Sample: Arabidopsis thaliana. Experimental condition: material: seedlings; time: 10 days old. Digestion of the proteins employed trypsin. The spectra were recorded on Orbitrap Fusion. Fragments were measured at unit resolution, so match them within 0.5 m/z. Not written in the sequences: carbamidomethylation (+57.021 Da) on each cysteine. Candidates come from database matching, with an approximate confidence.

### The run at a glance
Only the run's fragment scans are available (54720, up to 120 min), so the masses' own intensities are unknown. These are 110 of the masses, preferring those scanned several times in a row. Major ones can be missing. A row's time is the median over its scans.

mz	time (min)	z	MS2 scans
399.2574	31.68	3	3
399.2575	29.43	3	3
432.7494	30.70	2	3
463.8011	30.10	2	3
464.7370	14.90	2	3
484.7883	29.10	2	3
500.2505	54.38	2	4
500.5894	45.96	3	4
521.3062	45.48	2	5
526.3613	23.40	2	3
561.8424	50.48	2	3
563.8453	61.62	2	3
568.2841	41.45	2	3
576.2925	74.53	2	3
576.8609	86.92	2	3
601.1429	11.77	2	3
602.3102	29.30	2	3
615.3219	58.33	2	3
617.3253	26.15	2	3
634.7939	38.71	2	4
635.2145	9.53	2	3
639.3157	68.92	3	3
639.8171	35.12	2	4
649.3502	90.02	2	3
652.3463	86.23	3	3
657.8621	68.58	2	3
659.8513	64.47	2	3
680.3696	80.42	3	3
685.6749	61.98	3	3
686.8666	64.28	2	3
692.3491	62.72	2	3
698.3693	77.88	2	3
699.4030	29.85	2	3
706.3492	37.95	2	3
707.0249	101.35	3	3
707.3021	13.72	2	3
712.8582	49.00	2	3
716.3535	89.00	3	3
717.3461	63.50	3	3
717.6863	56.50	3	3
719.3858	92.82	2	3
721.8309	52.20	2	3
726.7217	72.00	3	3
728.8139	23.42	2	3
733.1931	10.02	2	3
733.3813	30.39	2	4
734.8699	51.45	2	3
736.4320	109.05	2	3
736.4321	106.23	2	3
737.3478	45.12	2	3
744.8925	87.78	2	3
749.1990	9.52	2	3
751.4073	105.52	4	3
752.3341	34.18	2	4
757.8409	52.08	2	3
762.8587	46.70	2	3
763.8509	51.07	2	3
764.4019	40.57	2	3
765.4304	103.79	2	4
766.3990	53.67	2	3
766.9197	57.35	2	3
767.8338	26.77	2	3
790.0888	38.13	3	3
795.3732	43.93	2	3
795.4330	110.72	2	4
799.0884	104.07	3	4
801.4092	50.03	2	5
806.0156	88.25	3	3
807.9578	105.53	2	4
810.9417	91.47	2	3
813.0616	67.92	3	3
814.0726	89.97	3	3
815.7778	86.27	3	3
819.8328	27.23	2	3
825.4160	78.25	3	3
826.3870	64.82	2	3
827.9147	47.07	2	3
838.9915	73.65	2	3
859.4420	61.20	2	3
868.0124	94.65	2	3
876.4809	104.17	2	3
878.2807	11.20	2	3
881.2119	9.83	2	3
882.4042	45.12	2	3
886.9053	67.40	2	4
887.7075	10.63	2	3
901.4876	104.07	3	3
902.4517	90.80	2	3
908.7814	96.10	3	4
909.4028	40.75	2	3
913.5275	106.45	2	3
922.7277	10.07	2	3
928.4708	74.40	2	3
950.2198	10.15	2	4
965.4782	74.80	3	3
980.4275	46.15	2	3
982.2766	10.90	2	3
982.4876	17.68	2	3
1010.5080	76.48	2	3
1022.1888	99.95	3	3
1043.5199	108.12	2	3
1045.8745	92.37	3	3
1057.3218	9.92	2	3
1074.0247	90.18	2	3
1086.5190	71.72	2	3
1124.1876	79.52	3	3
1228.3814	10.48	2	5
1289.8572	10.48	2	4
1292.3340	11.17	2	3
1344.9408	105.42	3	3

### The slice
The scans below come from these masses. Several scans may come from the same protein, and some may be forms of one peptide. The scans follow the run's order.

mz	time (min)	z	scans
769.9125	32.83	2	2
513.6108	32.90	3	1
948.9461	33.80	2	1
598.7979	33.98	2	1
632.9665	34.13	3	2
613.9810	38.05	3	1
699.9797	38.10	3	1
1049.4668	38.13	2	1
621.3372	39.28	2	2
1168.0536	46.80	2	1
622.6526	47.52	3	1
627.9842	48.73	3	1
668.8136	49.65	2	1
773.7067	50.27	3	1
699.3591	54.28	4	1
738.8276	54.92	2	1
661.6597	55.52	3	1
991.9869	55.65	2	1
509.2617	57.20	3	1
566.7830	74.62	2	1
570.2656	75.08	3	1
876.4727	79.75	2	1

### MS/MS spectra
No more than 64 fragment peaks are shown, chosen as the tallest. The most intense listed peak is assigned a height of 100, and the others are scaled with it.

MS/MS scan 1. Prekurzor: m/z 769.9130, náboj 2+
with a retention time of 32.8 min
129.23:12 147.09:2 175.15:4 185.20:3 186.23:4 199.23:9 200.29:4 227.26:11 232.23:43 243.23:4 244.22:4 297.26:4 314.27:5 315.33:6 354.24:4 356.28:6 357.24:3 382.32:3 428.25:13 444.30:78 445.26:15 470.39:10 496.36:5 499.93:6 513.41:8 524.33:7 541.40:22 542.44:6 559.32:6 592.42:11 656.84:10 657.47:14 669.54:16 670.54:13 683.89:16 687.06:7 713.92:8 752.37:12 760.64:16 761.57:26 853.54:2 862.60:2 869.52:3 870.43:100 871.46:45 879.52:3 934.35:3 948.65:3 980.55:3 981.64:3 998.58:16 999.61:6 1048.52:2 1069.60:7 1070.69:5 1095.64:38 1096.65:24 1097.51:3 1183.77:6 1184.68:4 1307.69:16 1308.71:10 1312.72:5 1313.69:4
Matches:
1. ILENAKPLTDPDGR [0.99]
Source protein: Beta-amylase 2, chloroplastic (BAM2, O65258)
Peak assignments: {"175.15": "y1", "199.23": "a2", "227.26": "b2", "232.23": "y2", "356.28": "b3", "444.30": "y4", "445.26": "y4 M+1", "470.39": "b4", "499.93": "y9²⁺", "513.41": "a5", "524.33": "b5-NH3", "541.40": "b5", "542.44": "b5 M+1", "559.32": "y5", "592.42": "y11²⁺", "656.84": "y12²⁺", "669.54": "b6", "853.54": "y8-NH3", "862.60": "b8-NH3", "870.43": "y8", "871.46": "y8 M+1", "879.52": "b8", "981.64": "y9-NH3", "998.58": "y9", "999.61": "y9 M+1", "1069.60": "y10", "1070.69": "y10 M+1", "1095.64": "b10", "1096.65": "b10 M+1", "1183.77": "y11", "1184.68": "y11 M+1", "1307.69": "b12", "1308.71": "b12 M+1", "1312.72": "y12", "1313.69": "y12 M+1"}

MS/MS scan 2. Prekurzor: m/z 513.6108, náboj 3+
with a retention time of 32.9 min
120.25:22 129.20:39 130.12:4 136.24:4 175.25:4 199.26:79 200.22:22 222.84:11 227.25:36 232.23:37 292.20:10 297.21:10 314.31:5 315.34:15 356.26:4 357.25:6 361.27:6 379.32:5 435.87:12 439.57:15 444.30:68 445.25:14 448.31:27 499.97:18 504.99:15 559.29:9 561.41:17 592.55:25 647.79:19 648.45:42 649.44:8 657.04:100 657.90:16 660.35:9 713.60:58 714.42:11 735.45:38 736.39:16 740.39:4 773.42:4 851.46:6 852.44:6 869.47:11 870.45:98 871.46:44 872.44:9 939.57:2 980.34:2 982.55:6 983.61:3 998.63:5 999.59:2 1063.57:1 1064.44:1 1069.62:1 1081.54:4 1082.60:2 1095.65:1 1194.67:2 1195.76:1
The same neutral mass as scan 1, at another charge and at about the same time. Recurring here: that scan's y4, y5, y8, y9, y9²⁺, y10, y11²⁺ and y12²⁺.
Matches:
1. ILENAKPLTDPDGR [0.99]
Source protein: Beta-amylase 2, chloroplastic (BAM2, O65258)
Peak assignments: {"175.25": "y1", "199.26": "a2", "222.84": "y4²⁺", "227.25": "b2", "232.23": "y2", "356.26": "b3", "435.87": "y8²⁺", "444.30": "y4", "445.25": "y4 M+1", "499.97": "y9²⁺", "559.29": "y5", "592.55": "y11²⁺", "647.79": "y12-H2O²⁺", "657.04": "y12²⁺", "660.35": "y6", "713.60": "y13²⁺", "773.42": "y7", "852.44": "y8-H2O", "870.45": "y8", "871.46": "y8 M+1", "998.63": "y9", "999.59": "y9 M+1", "1069.62": "y10", "1095.65": "b10"}

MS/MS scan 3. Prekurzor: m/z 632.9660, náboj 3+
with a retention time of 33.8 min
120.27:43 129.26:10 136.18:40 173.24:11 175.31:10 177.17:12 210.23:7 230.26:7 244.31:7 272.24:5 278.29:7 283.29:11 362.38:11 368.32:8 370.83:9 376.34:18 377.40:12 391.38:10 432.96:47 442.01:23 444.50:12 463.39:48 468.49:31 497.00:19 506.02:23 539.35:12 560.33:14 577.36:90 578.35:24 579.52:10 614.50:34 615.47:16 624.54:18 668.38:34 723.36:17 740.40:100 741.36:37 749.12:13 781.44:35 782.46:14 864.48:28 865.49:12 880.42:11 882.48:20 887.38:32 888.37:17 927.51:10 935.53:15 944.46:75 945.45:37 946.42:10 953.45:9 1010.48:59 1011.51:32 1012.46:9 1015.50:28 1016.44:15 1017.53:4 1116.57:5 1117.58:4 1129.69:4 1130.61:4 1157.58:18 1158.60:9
Matches:
1. TASHAAELTAGFYNSSNR [0.99]
Source protein: Beta-amylase 2, chloroplastic (BAM2, O65258)
Peak assignments: {"120.27": "F immonium", "136.18": "Y immonium", "173.24": "b2", "175.31": "y1", "272.24": "y2-NH3", "370.83": "y6²⁺", "376.34": "y3", "391.38": "b8²⁺", "432.96": "b9-H2O²⁺", "442.01": "b9²⁺", "444.50": "y7²⁺", "463.39": "y4", "497.00": "b11-H2O²⁺", "506.02": "b11²⁺", "539.35": "b6", "560.33": "y5-NH3", "577.36": "y5", "578.35": "y5 M+1", "668.38": "b7", "723.36": "y6-NH3", "740.40": "y6", "741.36": "y6 M+1", "781.44": "b8", "782.46": "b8 M+1", "864.48": "b9-H2O", "865.49": "b9-H2O M+1", "882.48": "b9", "887.38": "y7", "888.37": "y7 M+1", "927.51": "y8-NH3", "935.53": "b10-H2O", "944.46": "y8", "945.45": "y8 M+1", "953.45": "b10", "1010.48": "b11", "1011.51": "b11 M+1", "1015.50": "y9", "1016.44": "y9 M+1", "1116.57": "y10", "1117.58": "y10 M+1", "1157.58": "b12", "1158.60": "b12 M+1"}

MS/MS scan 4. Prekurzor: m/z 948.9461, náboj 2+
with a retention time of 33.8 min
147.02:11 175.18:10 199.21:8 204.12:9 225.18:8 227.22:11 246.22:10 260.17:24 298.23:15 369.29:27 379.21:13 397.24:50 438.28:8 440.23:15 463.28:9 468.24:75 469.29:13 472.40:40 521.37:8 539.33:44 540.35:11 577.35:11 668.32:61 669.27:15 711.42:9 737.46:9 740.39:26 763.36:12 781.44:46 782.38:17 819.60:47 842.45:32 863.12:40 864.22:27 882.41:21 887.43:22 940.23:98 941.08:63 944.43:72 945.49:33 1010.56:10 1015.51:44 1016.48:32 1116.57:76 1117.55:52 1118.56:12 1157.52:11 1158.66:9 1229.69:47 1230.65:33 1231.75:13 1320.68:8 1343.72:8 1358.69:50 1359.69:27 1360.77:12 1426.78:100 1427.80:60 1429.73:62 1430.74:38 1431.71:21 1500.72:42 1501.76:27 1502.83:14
The same neutral mass as scan 3, at another charge and at about the same time. Recurring here: scan 3's y1, y4, y5, y6, y7, y8, y9 and y10.
Matches:
1. TASHAAELTAGFYNSSNR [0.99]
Source protein: Beta-amylase 2, chloroplastic (BAM2, O65258)
Peak assignments: {"175.18": "y1", "260.17": "b3", "369.29": "a4", "379.21": "b4-H2O", "397.24": "b4", "440.23": "a5", "463.28": "y4", "468.24": "b5", "469.29": "b5 M+1", "521.37": "b6-H2O", "539.33": "b6", "540.35": "b6 M+1", "577.35": "y5", "668.32": "b7", "669.27": "b7 M+1", "740.39": "y6", "763.36": "b8-H2O", "781.44": "b8", "782.38": "b8 M+1", "819.60": "y15²⁺", "863.12": "y16²⁺", "882.41": "b9", "887.43": "y7", "940.23": "precursor-H2O²⁺", "944.43": "y8", "945.49": "y8 M+1", "1010.56": "b11", "1015.51": "y9", "1016.48": "y9 M+1", "1116.57": "y10", "1117.55": "y10 M+1", "1157.52": "b12", "1158.66": "b12 M+1", "1229.69": "y11", "1230.65": "y11 M+1", "1320.68": "b13", "1358.69": "y12", "1359.69": "y12 M+1", "1429.73": "y13", "1430.74": "y13 M+1", "1500.72": "y14", "1501.76": "y14 M+1"}

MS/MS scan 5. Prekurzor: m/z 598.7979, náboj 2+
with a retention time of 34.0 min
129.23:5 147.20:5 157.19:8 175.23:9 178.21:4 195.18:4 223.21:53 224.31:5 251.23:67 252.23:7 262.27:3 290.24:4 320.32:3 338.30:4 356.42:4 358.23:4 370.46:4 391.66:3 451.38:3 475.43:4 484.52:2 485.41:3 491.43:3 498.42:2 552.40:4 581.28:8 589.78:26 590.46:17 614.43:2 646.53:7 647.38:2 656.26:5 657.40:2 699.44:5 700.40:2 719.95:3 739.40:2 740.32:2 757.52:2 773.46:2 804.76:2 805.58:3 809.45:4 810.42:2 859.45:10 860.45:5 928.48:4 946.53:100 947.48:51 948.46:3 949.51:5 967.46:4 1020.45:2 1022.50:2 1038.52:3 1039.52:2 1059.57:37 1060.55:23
Matches:
1. HLSCFTYLR [0.99]
Source protein: Beta-amylase 2, chloroplastic (BAM2, O65258)
Peak assignments: {"157.19": "y1-H2O", "175.23": "y1", "223.21": "a2", "251.23": "b2", "320.32": "b3-H2O", "338.30": "b3", "451.38": "y3", "498.42": "b4", "552.40": "y4", "589.78": "precursor-H2O²⁺", "699.44": "y5", "700.40": "y5 M+1", "859.45": "y6", "860.45": "y6 M+1", "928.48": "y7-H2O", "946.53": "y7", "947.48": "y7 M+1", "1022.50": "b8", "1059.57": "y8", "1060.55": "y8 M+1"}

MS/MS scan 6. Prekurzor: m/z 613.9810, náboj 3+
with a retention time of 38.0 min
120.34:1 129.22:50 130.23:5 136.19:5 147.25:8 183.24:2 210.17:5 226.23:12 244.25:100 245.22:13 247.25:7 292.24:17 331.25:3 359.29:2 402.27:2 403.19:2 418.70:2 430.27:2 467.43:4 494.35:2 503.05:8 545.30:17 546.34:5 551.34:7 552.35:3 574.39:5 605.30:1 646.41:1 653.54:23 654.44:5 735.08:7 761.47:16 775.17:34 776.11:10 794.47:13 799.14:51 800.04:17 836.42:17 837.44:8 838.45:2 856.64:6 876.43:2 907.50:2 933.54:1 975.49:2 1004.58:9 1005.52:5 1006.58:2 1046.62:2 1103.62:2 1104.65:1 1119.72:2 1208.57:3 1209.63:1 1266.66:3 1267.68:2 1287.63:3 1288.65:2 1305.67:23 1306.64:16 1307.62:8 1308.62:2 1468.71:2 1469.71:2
Matches:
1. KYPGGAFDPLGYSKDPK [0.99]
Source protein: Chlorophyll a-b binding protein 6, chloroplastic (LHCA1, Q01667)
Peak assignments: {"129.22": "y1-H2O", "136.19": "Y immonium", "147.25": "y1", "226.23": "y2-H2O", "244.25": "y2", "292.24": "b2", "359.29": "y3", "418.70": "b8²⁺", "467.43": "b9²⁺", "503.05": "y9²⁺", "551.34": "y10-H2O²⁺", "775.17": "y15²⁺", "794.47": "y7", "799.14": "b15²⁺", "836.42": "b8", "837.44": "b8 M+1", "856.64": "y16²⁺", "907.50": "y8", "933.54": "b9", "1004.58": "y9", "1005.52": "y9 M+1", "1046.62": "b10", "1103.62": "b11", "1104.65": "b11 M+1", "1119.72": "y10"}

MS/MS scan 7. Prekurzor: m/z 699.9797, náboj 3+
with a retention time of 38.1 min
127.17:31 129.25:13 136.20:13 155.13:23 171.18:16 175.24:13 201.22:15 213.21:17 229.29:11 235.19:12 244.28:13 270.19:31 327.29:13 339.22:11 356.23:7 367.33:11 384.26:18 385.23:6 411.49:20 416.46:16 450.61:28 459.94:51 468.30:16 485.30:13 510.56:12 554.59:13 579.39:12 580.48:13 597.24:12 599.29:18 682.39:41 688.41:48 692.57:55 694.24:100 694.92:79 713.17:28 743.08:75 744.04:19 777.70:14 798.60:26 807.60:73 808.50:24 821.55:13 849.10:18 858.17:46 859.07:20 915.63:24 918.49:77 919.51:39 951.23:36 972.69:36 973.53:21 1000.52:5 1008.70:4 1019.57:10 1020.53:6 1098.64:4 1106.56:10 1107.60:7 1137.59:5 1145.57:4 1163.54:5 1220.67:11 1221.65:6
Matches:
1. GPDNTETYNSTPHGTGFFR [0.99]
Source protein: Beta-amylase 2, chloroplastic (BAM2, O65258)
Peak assignments: {"127.17": "a2", "136.20": "Y immonium", "155.13": "b2", "175.24": "y1", "235.19": "y3²⁺", "270.19": "b3", "356.23": "a4", "384.26": "b4", "385.23": "b4 M+1", "411.49": "y7²⁺", "459.94": "y8²⁺", "468.30": "b5-NH3", "485.30": "b5", "510.56": "y9²⁺", "597.24": "b6-NH3", "692.57": "y12²⁺", "694.24": "precursor-H2O³⁺", "743.08": "y13²⁺", "798.60": "y14-H2O²⁺", "807.60": "y14²⁺", "821.55": "y7", "849.10": "y15-H2O²⁺", "858.17": "y15²⁺", "918.49": "y8", "919.51": "y8 M+1", "972.69": "y17²⁺", "1019.57": "y9", "1020.53": "y9 M+1", "1106.56": "y10", "1107.60": "y10 M+1", "1163.54": "b11-NH3", "1220.67": "y11", "1221.65": "y11 M+1"}

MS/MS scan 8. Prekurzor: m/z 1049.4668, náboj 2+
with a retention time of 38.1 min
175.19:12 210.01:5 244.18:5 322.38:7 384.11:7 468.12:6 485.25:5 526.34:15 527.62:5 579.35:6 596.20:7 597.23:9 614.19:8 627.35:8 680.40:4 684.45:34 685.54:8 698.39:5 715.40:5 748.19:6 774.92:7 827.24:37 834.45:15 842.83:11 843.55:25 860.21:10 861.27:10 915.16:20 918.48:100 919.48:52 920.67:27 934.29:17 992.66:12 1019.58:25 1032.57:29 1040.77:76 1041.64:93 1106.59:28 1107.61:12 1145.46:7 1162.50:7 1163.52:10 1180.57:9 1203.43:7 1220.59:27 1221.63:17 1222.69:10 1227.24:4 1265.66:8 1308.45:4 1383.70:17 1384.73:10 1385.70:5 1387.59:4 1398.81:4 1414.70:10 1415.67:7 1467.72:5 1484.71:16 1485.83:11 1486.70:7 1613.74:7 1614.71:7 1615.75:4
The same neutral mass as scan 7, in a different charge state and at about the same time. Recurring here: that scan's b4, b5, y1, y8, y9, y10 and y11.
Matches:
1. GPDNTETYNSTPHGTGFFR [0.99]
Source protein: Beta-amylase 2, chloroplastic (BAM2, O65258)
Peak assignments: {"175.19": "y1", "322.38": "y2", "384.11": "b4", "468.12": "b5-NH3", "485.25": "b5", "526.34": "y4", "596.20": "b6-H2O", "597.23": "b6-NH3", "614.19": "b6", "627.35": "y5", "684.45": "y6", "685.54": "y6 M+1", "698.39": "b7-NH3", "715.40": "b7", "861.27": "b8-NH3", "915.16": "y16²⁺", "918.48": "y8", "919.48": "y8 M+1", "1019.58": "y9", "1040.77": "precursor-H2O²⁺", "1106.59": "y10", "1107.61": "y10 M+1", "1162.50": "b11-H2O", "1163.52": "b11-NH3", "1180.57": "b11", "1220.59": "y11", "1221.63": "y11 M+1", "1383.70": "y12", "1384.73": "y12 M+1", "1414.70": "b13", "1415.67": "b13 M+1", "1467.72": "y13-NH3", "1484.71": "y13", "1485.83": "y13 M+1", "1613.74": "y14", "1614.71": "y14 M+1"}

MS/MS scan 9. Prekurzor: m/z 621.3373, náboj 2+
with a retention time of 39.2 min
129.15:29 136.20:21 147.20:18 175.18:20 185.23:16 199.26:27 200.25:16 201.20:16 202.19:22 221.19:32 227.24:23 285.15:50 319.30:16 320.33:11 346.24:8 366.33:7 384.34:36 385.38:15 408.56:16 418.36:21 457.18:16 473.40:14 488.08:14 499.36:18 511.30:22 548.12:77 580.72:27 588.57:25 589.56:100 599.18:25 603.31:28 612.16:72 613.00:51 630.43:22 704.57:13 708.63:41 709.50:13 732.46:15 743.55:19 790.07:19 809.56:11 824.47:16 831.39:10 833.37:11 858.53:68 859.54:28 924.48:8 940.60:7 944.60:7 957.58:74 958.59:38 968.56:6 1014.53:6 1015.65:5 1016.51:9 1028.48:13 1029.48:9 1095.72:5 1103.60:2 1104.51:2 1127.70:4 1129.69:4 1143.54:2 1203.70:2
Matches:
1. M(+15.99)HVDLLVVGSR [0.99]
Source protein: AT3G11930 protein (At3g11930, B9DG73)
Peak assignments: {"175.18": "y1", "285.15": "b2", "319.30": "y3", "366.33": "b3-H2O", "384.34": "b3", "418.36": "y4", "499.36": "y5-H2O or b4", "548.12": "y10²⁺", "612.16": "precursor-H2O²⁺", "630.43": "y6", "743.55": "y7", "824.47": "b7", "858.53": "y8", "859.54": "y8 M+1", "940.60": "y9-NH3", "957.58": "y9", "958.59": "y9 M+1"}

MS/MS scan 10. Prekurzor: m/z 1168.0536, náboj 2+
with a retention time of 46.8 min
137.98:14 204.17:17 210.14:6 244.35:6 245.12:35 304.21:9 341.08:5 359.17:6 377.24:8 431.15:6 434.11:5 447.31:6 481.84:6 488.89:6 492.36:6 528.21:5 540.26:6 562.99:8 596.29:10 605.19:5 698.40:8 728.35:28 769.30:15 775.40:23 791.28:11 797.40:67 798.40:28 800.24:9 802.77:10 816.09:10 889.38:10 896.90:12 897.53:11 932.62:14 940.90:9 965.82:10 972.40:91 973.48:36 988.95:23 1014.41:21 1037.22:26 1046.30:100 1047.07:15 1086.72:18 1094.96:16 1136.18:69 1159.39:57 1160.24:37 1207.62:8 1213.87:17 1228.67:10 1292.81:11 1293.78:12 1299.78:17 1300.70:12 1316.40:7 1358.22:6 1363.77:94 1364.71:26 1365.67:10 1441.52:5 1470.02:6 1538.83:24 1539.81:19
Matches:
1. RM(+15.99)HGEAVPDLGLAPGTQETNPE [0.90]
Source protein: Beta-amylase 2, chloroplastic (BAM2, O65258)
Peak assignments: {"245.12": "y2", "304.21": "b2", "341.08": "y3-H2O", "359.17": "y3", "698.40": "b6", "797.40": "b7", "798.40": "b7 M+1", "972.40": "y9", "973.48": "y9 M+1", "1046.30": "b20²⁺", "1159.39": "precursor-H2O²⁺", "1292.81": "b12", "1363.77": "b13", "1364.71": "b13 M+1", "1538.83": "y15", "1539.81": "y15 M+1"}

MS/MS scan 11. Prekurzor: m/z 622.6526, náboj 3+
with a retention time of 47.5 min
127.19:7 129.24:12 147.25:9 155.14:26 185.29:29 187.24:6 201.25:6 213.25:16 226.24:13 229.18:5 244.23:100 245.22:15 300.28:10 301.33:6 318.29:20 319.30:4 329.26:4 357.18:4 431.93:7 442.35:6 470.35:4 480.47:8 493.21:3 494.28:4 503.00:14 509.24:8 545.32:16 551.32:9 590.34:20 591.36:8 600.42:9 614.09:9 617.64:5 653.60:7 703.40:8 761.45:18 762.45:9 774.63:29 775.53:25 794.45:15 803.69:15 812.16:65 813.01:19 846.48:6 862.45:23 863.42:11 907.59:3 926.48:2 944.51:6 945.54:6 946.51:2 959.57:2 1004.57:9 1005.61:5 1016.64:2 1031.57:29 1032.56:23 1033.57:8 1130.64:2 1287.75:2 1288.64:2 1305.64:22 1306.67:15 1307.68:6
Relative to scan 6, the neutral mass is about 26.01 Da heavier. Recurring here: scan 6's y1, y2, y7, y8, y9 and y9²⁺. Moved by the same mass, divided by the ion's charge: that scan's b2 to 318.29, b8 to 862.45, b8²⁺ to 431.93, b9 to 959.57, b9²⁺ to 480.47.
Matches:
1. (+26.02)-KYPGGAFDPLGYSKDPK [0.85]
2. other [0.15]
Source protein: Chlorophyll a-b binding protein 6, chloroplastic (LHCA1, Q01667)
Peak assignments: {"127.19": "a1", "129.24": "y1-H2O", "147.25": "y1", "155.14": "b1", "226.24": "y2-H2O", "244.23": "y2", "300.28": "b2-H2O", "318.29": "b2", "431.93": "b8²⁺", "470.35": "y4-NH3", "480.47": "b9²⁺", "503.00": "y9²⁺", "551.32": "y10-H2O²⁺", "600.42": "b6", "794.45": "y7", "812.16": "b15²⁺", "862.45": "b8", "863.42": "b8 M+1", "907.59": "y8", "959.57": "b9", "1004.57": "y9", "1005.61": "y9 M+1"}

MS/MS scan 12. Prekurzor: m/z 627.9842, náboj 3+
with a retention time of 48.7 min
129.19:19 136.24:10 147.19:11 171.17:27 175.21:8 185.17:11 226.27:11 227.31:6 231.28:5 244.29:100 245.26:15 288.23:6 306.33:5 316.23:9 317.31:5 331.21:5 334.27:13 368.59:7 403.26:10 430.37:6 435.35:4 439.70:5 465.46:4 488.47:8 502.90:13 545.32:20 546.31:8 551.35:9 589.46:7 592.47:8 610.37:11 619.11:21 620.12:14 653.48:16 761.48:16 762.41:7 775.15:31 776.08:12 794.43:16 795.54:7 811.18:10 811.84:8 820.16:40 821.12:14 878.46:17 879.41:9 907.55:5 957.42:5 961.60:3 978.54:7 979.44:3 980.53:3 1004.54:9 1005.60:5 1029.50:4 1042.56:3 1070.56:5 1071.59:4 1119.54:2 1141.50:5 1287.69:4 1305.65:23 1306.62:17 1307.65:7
Against scan 6, this peptide measures about 42.01 Da heavier. Shared peaks include that scan's y1, y2, y7, y8, y9, y9²⁺, y10 and y15²⁺. Moved by the same mass, divided by the ion's charge: scan 6's b2 to 334.27, b8 to 878.46, b8²⁺ to 439.70, b15²⁺ to 820.16.
Matches:
1. (+42.01)-KYPGGAFDPLGYSKDPK [0.85]
2. other [0.15]
Source protein: Chlorophyll a-b binding protein 6, chloroplastic (LHCA1, Q01667)
Peak assignments: {"129.19": "y1-H2O", "136.24": "Y immonium", "147.19": "y1", "171.17": "b1", "226.27": "y2-H2O", "244.29": "y2", "306.33": "a2", "316.23": "b2-H2O", "334.27": "b2", "403.26": "a3", "439.70": "b8²⁺", "502.90": "y9²⁺", "545.32": "b5", "546.31": "b5 M+1", "551.35": "y10-H2O²⁺", "775.15": "y15²⁺", "794.43": "y7", "795.54": "y7 M+1", "811.18": "b15-H2O²⁺", "820.16": "b15²⁺", "878.46": "b8", "879.41": "b8 M+1", "907.55": "y8", "957.42": "b9-H2O", "1004.54": "y9", "1005.60": "y9 M+1", "1070.56": "b10-H2O", "1119.54": "y10"}

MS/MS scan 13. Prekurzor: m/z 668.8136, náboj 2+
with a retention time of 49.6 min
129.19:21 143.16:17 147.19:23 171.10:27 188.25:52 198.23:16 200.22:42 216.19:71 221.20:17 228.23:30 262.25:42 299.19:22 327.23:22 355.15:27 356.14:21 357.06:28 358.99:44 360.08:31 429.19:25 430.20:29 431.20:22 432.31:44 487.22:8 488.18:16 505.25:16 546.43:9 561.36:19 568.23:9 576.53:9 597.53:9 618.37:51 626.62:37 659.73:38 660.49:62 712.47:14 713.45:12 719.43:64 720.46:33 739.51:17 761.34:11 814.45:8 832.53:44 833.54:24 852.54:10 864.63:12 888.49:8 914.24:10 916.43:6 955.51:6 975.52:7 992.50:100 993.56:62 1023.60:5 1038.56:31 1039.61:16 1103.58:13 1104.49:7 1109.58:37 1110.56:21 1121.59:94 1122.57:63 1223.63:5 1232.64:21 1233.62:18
Matches:
1. NTECLTWGIDK [0.99]
Source protein: Beta-amylase 2, chloroplastic (BAM2, O65258)
Peak assignments: {"129.19": "y1-H2O", "147.19": "y1", "188.25": "a2", "198.23": "b2-H2O", "216.19": "b2", "262.25": "y2", "327.23": "b3-H2O", "432.31": "y4", "487.22": "b4-H2O", "488.18": "b4-NH3", "505.25": "b4", "561.36": "y9²⁺", "618.37": "y5", "659.73": "precursor-H2O²⁺", "719.43": "y6", "720.46": "y6 M+1", "832.53": "y7", "833.54": "y7 M+1", "888.49": "b7-NH3", "975.52": "y8-NH3", "992.50": "y8", "993.56": "y8 M+1", "1103.58": "y9-H2O", "1121.59": "y9", "1122.57": "y9 M+1"}

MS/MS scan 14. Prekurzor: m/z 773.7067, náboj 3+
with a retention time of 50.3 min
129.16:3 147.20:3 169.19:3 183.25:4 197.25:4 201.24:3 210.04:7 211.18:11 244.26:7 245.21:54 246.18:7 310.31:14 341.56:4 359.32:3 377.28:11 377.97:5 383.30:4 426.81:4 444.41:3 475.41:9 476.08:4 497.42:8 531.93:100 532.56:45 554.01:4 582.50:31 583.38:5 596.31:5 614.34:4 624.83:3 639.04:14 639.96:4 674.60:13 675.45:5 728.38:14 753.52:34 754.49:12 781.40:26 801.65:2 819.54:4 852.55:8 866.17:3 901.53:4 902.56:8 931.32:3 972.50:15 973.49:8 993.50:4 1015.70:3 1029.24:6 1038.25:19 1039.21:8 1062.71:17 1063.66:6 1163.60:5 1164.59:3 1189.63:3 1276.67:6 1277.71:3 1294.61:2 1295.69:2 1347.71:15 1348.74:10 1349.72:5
Relative to scan 10, the neutral mass is about 15.99 Da lighter. The peaks in common include scan 10's y2, y3 and y9. Shifted by that mass, divided by the ion's charge: scan 10's b7 to 781.40, b12 to 1276.67, b13 to 1347.71, b20²⁺ to 1038.25.
Matches:
1. RMHGEAVPDLGLAPGTQETNPE [0.99]
Source protein: Beta-amylase 2, chloroplastic (BAM2, O65258)
Peak assignments: {"129.16": "a1", "245.21": "y2", "359.32": "y3", "497.42": "b9²⁺", "554.01": "b10²⁺", "582.50": "b11²⁺", "639.04": "b12²⁺", "674.60": "b13²⁺", "753.52": "a7", "781.40": "b7", "866.17": "b17²⁺", "972.50": "y9", "973.49": "y9 M+1", "993.50": "b9", "1038.25": "b20²⁺", "1163.60": "b11", "1164.59": "b11 M+1", "1276.67": "b12", "1277.71": "b12 M+1", "1347.71": "b13", "1348.74": "b13 M+1"}

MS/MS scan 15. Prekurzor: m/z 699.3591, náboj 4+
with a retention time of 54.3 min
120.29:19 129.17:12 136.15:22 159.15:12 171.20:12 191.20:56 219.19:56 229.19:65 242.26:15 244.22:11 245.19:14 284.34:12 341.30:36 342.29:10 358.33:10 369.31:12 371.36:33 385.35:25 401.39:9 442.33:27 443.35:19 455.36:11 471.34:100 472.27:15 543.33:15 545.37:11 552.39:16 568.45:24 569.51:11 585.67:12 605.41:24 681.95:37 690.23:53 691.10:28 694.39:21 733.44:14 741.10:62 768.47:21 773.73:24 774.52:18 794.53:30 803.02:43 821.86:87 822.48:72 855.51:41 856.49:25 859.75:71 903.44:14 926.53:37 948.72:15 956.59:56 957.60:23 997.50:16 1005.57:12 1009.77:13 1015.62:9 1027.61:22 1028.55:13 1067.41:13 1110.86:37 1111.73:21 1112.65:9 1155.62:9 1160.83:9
Matches:
1. AFLGSVSDYCAHHANCPILIVKPPK [0.99]
Source protein: AT3G11930 protein (At3g11930, B9DG73)
Peak assignments: {"120.29": "F immonium", "129.17": "y1-H2O", "136.15": "Y immonium", "171.20": "y3²⁺", "191.20": "a2", "219.19": "b2", "244.22": "y2", "341.30": "y3", "568.45": "y5", "569.51": "y5 M+1", "741.10": "y19³⁺", "794.53": "y7", "803.02": "y21³⁺", "821.86": "y22³⁺", "859.75": "y23³⁺", "1009.77": "y17²⁺", "1067.41": "y18²⁺", "1110.86": "y19²⁺"}

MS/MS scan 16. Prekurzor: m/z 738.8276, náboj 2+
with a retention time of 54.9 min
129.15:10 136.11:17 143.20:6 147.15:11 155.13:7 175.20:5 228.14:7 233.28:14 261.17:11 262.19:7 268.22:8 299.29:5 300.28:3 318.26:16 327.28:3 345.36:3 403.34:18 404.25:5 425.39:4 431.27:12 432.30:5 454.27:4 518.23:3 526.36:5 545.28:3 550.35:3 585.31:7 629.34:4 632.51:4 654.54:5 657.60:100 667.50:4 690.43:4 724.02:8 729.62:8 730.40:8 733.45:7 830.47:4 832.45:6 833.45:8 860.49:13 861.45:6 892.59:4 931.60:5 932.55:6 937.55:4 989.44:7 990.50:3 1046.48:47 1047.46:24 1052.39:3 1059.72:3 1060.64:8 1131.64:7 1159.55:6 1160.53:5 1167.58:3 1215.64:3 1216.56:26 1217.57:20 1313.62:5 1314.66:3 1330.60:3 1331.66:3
Matches:
1. YPGIGEFQCYDK [0.99]
Source protein: Beta-amylase 2, chloroplastic (BAM2, O65258) (or a close relative)
Peak assignments: {"129.15": "y1-H2O", "147.15": "y1", "233.28": "a2", "261.17": "b2", "262.19": "y2", "318.26": "b3", "403.34": "a4", "425.39": "y3", "431.27": "b4", "585.31": "y4", "657.60": "y11²⁺", "860.49": "y6", "861.45": "y6 M+1", "892.59": "b8", "989.44": "y7", "990.50": "y7 M+1", "1046.48": "y8", "1047.46": "y8 M+1", "1052.39": "b9", "1159.55": "y9", "1160.53": "y9 M+1", "1215.64": "b10", "1216.56": "y10", "1217.57": "y10 M+1", "1330.60": "b11", "1331.66": "b11 M+1"}

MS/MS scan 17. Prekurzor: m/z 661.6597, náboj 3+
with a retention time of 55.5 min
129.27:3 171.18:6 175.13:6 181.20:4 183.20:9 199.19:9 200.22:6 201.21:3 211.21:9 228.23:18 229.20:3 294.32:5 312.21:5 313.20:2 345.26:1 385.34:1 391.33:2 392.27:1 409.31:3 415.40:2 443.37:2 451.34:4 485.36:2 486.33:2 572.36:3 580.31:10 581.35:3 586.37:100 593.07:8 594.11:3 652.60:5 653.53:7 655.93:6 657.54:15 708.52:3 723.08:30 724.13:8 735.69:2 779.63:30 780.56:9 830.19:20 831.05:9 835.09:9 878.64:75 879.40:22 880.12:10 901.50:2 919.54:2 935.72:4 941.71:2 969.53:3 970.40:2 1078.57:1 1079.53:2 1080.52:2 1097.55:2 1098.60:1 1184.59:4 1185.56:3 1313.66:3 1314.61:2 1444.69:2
Matches:
1. LNPTLMESQNFKEFER [0.99]
Source protein: Beta-amylase 2, chloroplastic (BAM2, O65258)
Peak assignments: {"175.13": "y1", "211.21": "b2-NH3", "228.23": "b2", "409.31": "b4-NH3", "451.34": "y3", "485.36": "y7²⁺", "580.31": "y4", "581.35": "y4 M+1", "586.37": "y14³⁺", "593.07": "y9²⁺", "655.93": "precursor-H2O³⁺", "657.54": "y10²⁺", "708.52": "y5", "723.08": "y11²⁺", "779.63": "y12²⁺", "830.19": "y13²⁺", "878.64": "y14²⁺", "935.72": "y15²⁺", "969.53": "y7", "970.40": "y7 M+1", "1079.53": "y8-H2O", "1080.52": "y8-H2O M+1", "1097.55": "y8", "1098.60": "y8 M+1", "1184.59": "y9", "1185.56": "y9 M+1", "1313.66": "y10", "1314.61": "y10 M+1", "1444.69": "y11"}

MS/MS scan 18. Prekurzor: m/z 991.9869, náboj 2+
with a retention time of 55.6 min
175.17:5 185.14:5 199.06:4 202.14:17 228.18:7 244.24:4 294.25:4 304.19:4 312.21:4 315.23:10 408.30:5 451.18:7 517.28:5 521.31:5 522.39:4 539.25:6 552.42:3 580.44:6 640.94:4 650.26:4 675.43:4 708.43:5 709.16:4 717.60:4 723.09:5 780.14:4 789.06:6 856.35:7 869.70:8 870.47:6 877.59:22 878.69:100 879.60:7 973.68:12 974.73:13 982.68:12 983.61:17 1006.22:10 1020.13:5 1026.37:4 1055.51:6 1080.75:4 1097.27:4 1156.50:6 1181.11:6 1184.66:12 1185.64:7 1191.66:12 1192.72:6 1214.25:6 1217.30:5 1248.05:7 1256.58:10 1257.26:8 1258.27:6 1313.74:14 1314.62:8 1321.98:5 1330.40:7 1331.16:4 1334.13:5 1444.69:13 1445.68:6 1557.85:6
The same neutral mass as scan 17, in a different charge state and at about the same time. Recurring here: that scan's y3, y4, y5, y9, y10, y11, y11²⁺ and y14²⁺.
Matches:
1. LNPTLMESQNFKEFER [0.99]
Source protein: Beta-amylase 2, chloroplastic (BAM2, O65258)
Peak assignments: {"175.17": "y1", "228.18": "b2", "304.19": "y2", "408.30": "b4-H2O", "451.18": "y3", "521.31": "b5-H2O", "539.25": "b5", "580.44": "y4", "708.43": "y5", "723.09": "y11²⁺", "878.69": "y14²⁺", "982.68": "precursor-H2O²⁺", "1184.66": "y9", "1185.64": "y9 M+1", "1313.74": "y10", "1314.62": "y10 M+1", "1444.69": "y11", "1445.68": "y11 M+1", "1557.85": "y12"}

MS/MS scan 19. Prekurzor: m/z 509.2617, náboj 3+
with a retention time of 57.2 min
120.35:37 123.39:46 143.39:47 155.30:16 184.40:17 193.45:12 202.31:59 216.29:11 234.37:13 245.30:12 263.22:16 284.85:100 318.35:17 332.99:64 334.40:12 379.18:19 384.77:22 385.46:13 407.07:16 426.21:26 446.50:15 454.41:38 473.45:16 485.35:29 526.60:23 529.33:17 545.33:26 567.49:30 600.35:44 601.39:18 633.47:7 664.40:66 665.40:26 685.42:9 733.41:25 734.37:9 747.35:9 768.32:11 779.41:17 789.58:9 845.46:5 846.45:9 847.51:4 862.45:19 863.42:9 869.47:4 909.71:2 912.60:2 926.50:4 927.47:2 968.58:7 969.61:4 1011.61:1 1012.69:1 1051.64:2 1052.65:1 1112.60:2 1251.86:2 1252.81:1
Against scan 11, the neutral mass is about 340.17 Da lighter. The peaks in common include scan 11's b1, b2, b6 and b8. Shifted by that mass, divided by the ion's charge: that scan's y7 to 454.41 (y4 here), y8 to 567.49 (y5 here), y9 to 664.40 (y6 here), y9²⁺ to 332.99 (y6²⁺ here).
Matches:
1. (+26.02)-KYPGGAFDPLGYSK [0.90]
Source protein: Chlorophyll a-b binding protein 6, chloroplastic (LHCA1, Q01667)
Peak assignments: {"120.35": "F immonium", "155.30": "b1", "318.35": "b2", "332.99": "y6²⁺", "379.18": "y3-H2O", "454.41": "y4", "529.33": "b5", "567.49": "y5", "600.35": "b6", "601.39": "b6 M+1", "664.40": "y6", "665.40": "y6 M+1", "747.35": "b7", "779.41": "y7", "845.46": "b8-NH3", "862.45": "b8", "863.42": "b8 M+1", "926.50": "y8", "927.47": "y8 M+1"}

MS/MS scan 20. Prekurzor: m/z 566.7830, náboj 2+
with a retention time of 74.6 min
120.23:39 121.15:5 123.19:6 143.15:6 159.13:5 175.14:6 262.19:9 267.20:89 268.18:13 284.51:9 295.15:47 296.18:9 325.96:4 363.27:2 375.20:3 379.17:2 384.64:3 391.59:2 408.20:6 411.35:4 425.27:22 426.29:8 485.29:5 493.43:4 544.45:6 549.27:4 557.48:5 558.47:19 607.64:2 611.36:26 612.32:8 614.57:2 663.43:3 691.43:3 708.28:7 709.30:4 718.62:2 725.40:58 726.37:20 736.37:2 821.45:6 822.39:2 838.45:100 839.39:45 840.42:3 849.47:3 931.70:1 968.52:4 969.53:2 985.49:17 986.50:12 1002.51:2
Matches:
1. FFLNWYSR [0.99]
Source protein: Beta-amylase 2, chloroplastic (BAM2, O65258)
Peak assignments: {"159.13": "W immonium", "175.14": "y1", "262.19": "y2", "267.20": "a2", "295.15": "b2", "363.27": "y5²⁺", "425.27": "y3", "426.29": "y3 M+1", "493.43": "y7²⁺", "611.36": "y4", "612.32": "y4 M+1", "691.43": "b5-NH3", "725.40": "y5", "726.37": "y5 M+1", "821.45": "y6-NH3", "822.39": "y6-NH3 M+1", "838.45": "y6", "839.39": "y6 M+1", "968.52": "y7-NH3", "969.53": "y7-NH3 M+1", "985.49": "y7", "986.50": "y7 M+1"}

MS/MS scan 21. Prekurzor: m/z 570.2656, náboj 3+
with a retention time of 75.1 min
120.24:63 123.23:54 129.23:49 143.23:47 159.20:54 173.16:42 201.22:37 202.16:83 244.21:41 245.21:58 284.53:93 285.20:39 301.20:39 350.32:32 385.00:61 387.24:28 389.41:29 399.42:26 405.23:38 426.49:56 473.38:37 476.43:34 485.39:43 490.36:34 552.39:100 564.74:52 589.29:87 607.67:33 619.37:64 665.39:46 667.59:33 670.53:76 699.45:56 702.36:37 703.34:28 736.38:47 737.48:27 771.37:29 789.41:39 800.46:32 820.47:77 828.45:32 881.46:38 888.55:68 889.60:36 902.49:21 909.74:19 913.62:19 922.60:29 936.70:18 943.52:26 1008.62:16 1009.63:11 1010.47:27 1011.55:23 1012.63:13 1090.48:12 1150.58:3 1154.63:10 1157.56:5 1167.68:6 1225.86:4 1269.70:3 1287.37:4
Matches:
1. SFRVEFDEFFEEK [0.99]
Source protein: Beta-amylase 2, chloroplastic (BAM2, O65258)
Peak assignments: {"120.24": "F immonium", "129.23": "y1-H2O", "350.32": "y5²⁺", "387.24": "y3-H2O", "405.23": "y3", "490.36": "b4", "552.39": "y4", "564.74": "precursor-H2O³⁺", "619.37": "b5", "699.45": "y5", "828.45": "y6", "881.46": "b7", "943.52": "y7", "1010.47": "b8", "1090.48": "y8", "1157.56": "b9"}

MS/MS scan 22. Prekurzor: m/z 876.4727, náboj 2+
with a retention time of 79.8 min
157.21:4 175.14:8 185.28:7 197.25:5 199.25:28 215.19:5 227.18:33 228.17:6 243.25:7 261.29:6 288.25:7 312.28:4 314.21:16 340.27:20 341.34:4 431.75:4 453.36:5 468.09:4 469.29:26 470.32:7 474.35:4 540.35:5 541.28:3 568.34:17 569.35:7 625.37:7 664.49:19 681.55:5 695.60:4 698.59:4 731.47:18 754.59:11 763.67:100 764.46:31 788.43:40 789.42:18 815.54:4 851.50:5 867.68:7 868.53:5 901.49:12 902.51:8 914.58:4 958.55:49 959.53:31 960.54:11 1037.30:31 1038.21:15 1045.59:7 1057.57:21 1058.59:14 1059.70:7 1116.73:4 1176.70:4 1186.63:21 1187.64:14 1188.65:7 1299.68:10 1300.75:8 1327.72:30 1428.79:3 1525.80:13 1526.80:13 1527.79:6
Matches:
1. IIPEIEVGLGPCGELR [0.99]
Source protein: Beta-amylase 2, chloroplastic (BAM2, O65258)
Peak assignments: {"157.21": "y1-H2O", "175.14": "y1", "199.25": "a2", "227.18": "b2", "288.25": "y2", "453.36": "b4", "474.35": "y4", "731.47": "y6", "754.59": "y14-H2O²⁺", "763.67": "y14²⁺", "788.43": "y7", "789.42": "y7 M+1", "851.50": "b8", "867.68": "precursor-H2O²⁺", "901.49": "y8", "902.51": "y8 M+1", "958.55": "y9", "959.53": "y9 M+1", "1057.57": "y10", "1058.59": "y10 M+1", "1186.63": "y11", "1187.64": "y11 M+1", "1299.68": "y12", "1300.75": "y12 M+1", "1428.79": "y13", "1525.80": "y14", "1526.80": "y14 M+1"}

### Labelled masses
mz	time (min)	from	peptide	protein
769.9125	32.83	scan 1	ILENAKPLTDPDGR	BAM2
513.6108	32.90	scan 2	ILENAKPLTDPDGR	BAM2
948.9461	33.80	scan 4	TASHAAELTAGFYNSSNR	BAM2
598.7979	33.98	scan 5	HLSCFTYLR	BAM2
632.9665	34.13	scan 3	TASHAAELTAGFYNSSNR	BAM2
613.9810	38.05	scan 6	KYPGGAFDPLGYSKDPK	LHCA1
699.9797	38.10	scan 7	GPDNTETYNSTPHGTGFFR	BAM2
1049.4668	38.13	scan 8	GPDNTETYNSTPHGTGFFR	BAM2
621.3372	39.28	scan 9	M(+15.99)HVDLLVVGSR	AT3G11930 protein (B9DG73)
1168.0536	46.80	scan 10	RM(+15.99)HGEAVPDLGLAPGTQETNPE	BAM2
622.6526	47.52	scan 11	(+26.02)-KYPGGAFDPLGYSKDPK	LHCA1
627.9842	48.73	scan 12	(+42.01)-KYPGGAFDPLGYSKDPK	LHCA1
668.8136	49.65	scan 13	NTECLTWGIDK	BAM2
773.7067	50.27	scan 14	RMHGEAVPDLGLAPGTQETNPE	BAM2
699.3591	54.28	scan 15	AFLGSVSDYCAHHANCPILIVKPPK	AT3G11930 protein (B9DG73)
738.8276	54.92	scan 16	YPGIGEFQCYDK	BAM2 (or a close relative)
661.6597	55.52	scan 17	LNPTLMESQNFKEFER	BAM2
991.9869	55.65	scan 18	LNPTLMESQNFKEFER	BAM2
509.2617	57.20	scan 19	(+26.02)-KYPGGAFDPLGYSK	LHCA1
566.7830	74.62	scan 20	FFLNWYSR	BAM2
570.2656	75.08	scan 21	SFRVEFDEFFEEK	BAM2
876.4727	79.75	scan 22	IIPEIEVGLGPCGELR	BAM2

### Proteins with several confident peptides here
- Scans 1, 2, 3, 4, 5, 7, 8, 10, 13, 14, 16, 17, 18, 20, 21 and 22: 11 peptides of Beta-amylase 2, chloroplastic (BAM2, O65258). These scans cover residues 214-224, 243-271, 283-294, 315-333, 345-352, 387-404, 479-517 and 521-542 of its 542 residues. 1 of the peptides could also come from a close relative.
- Scans 6, 11, 12 and 19: 2 peptides of Chlorophyll a-b binding protein 6, chloroplastic (LHCA1, Q01667). These scans cover residues 166-182 of its 241 residues.
- Scans 9 and 15: 2 peptides of AT3G11930 protein (At3g11930, B9DG73). These scans cover residues 154-164 and 198-222 of its 226 residues.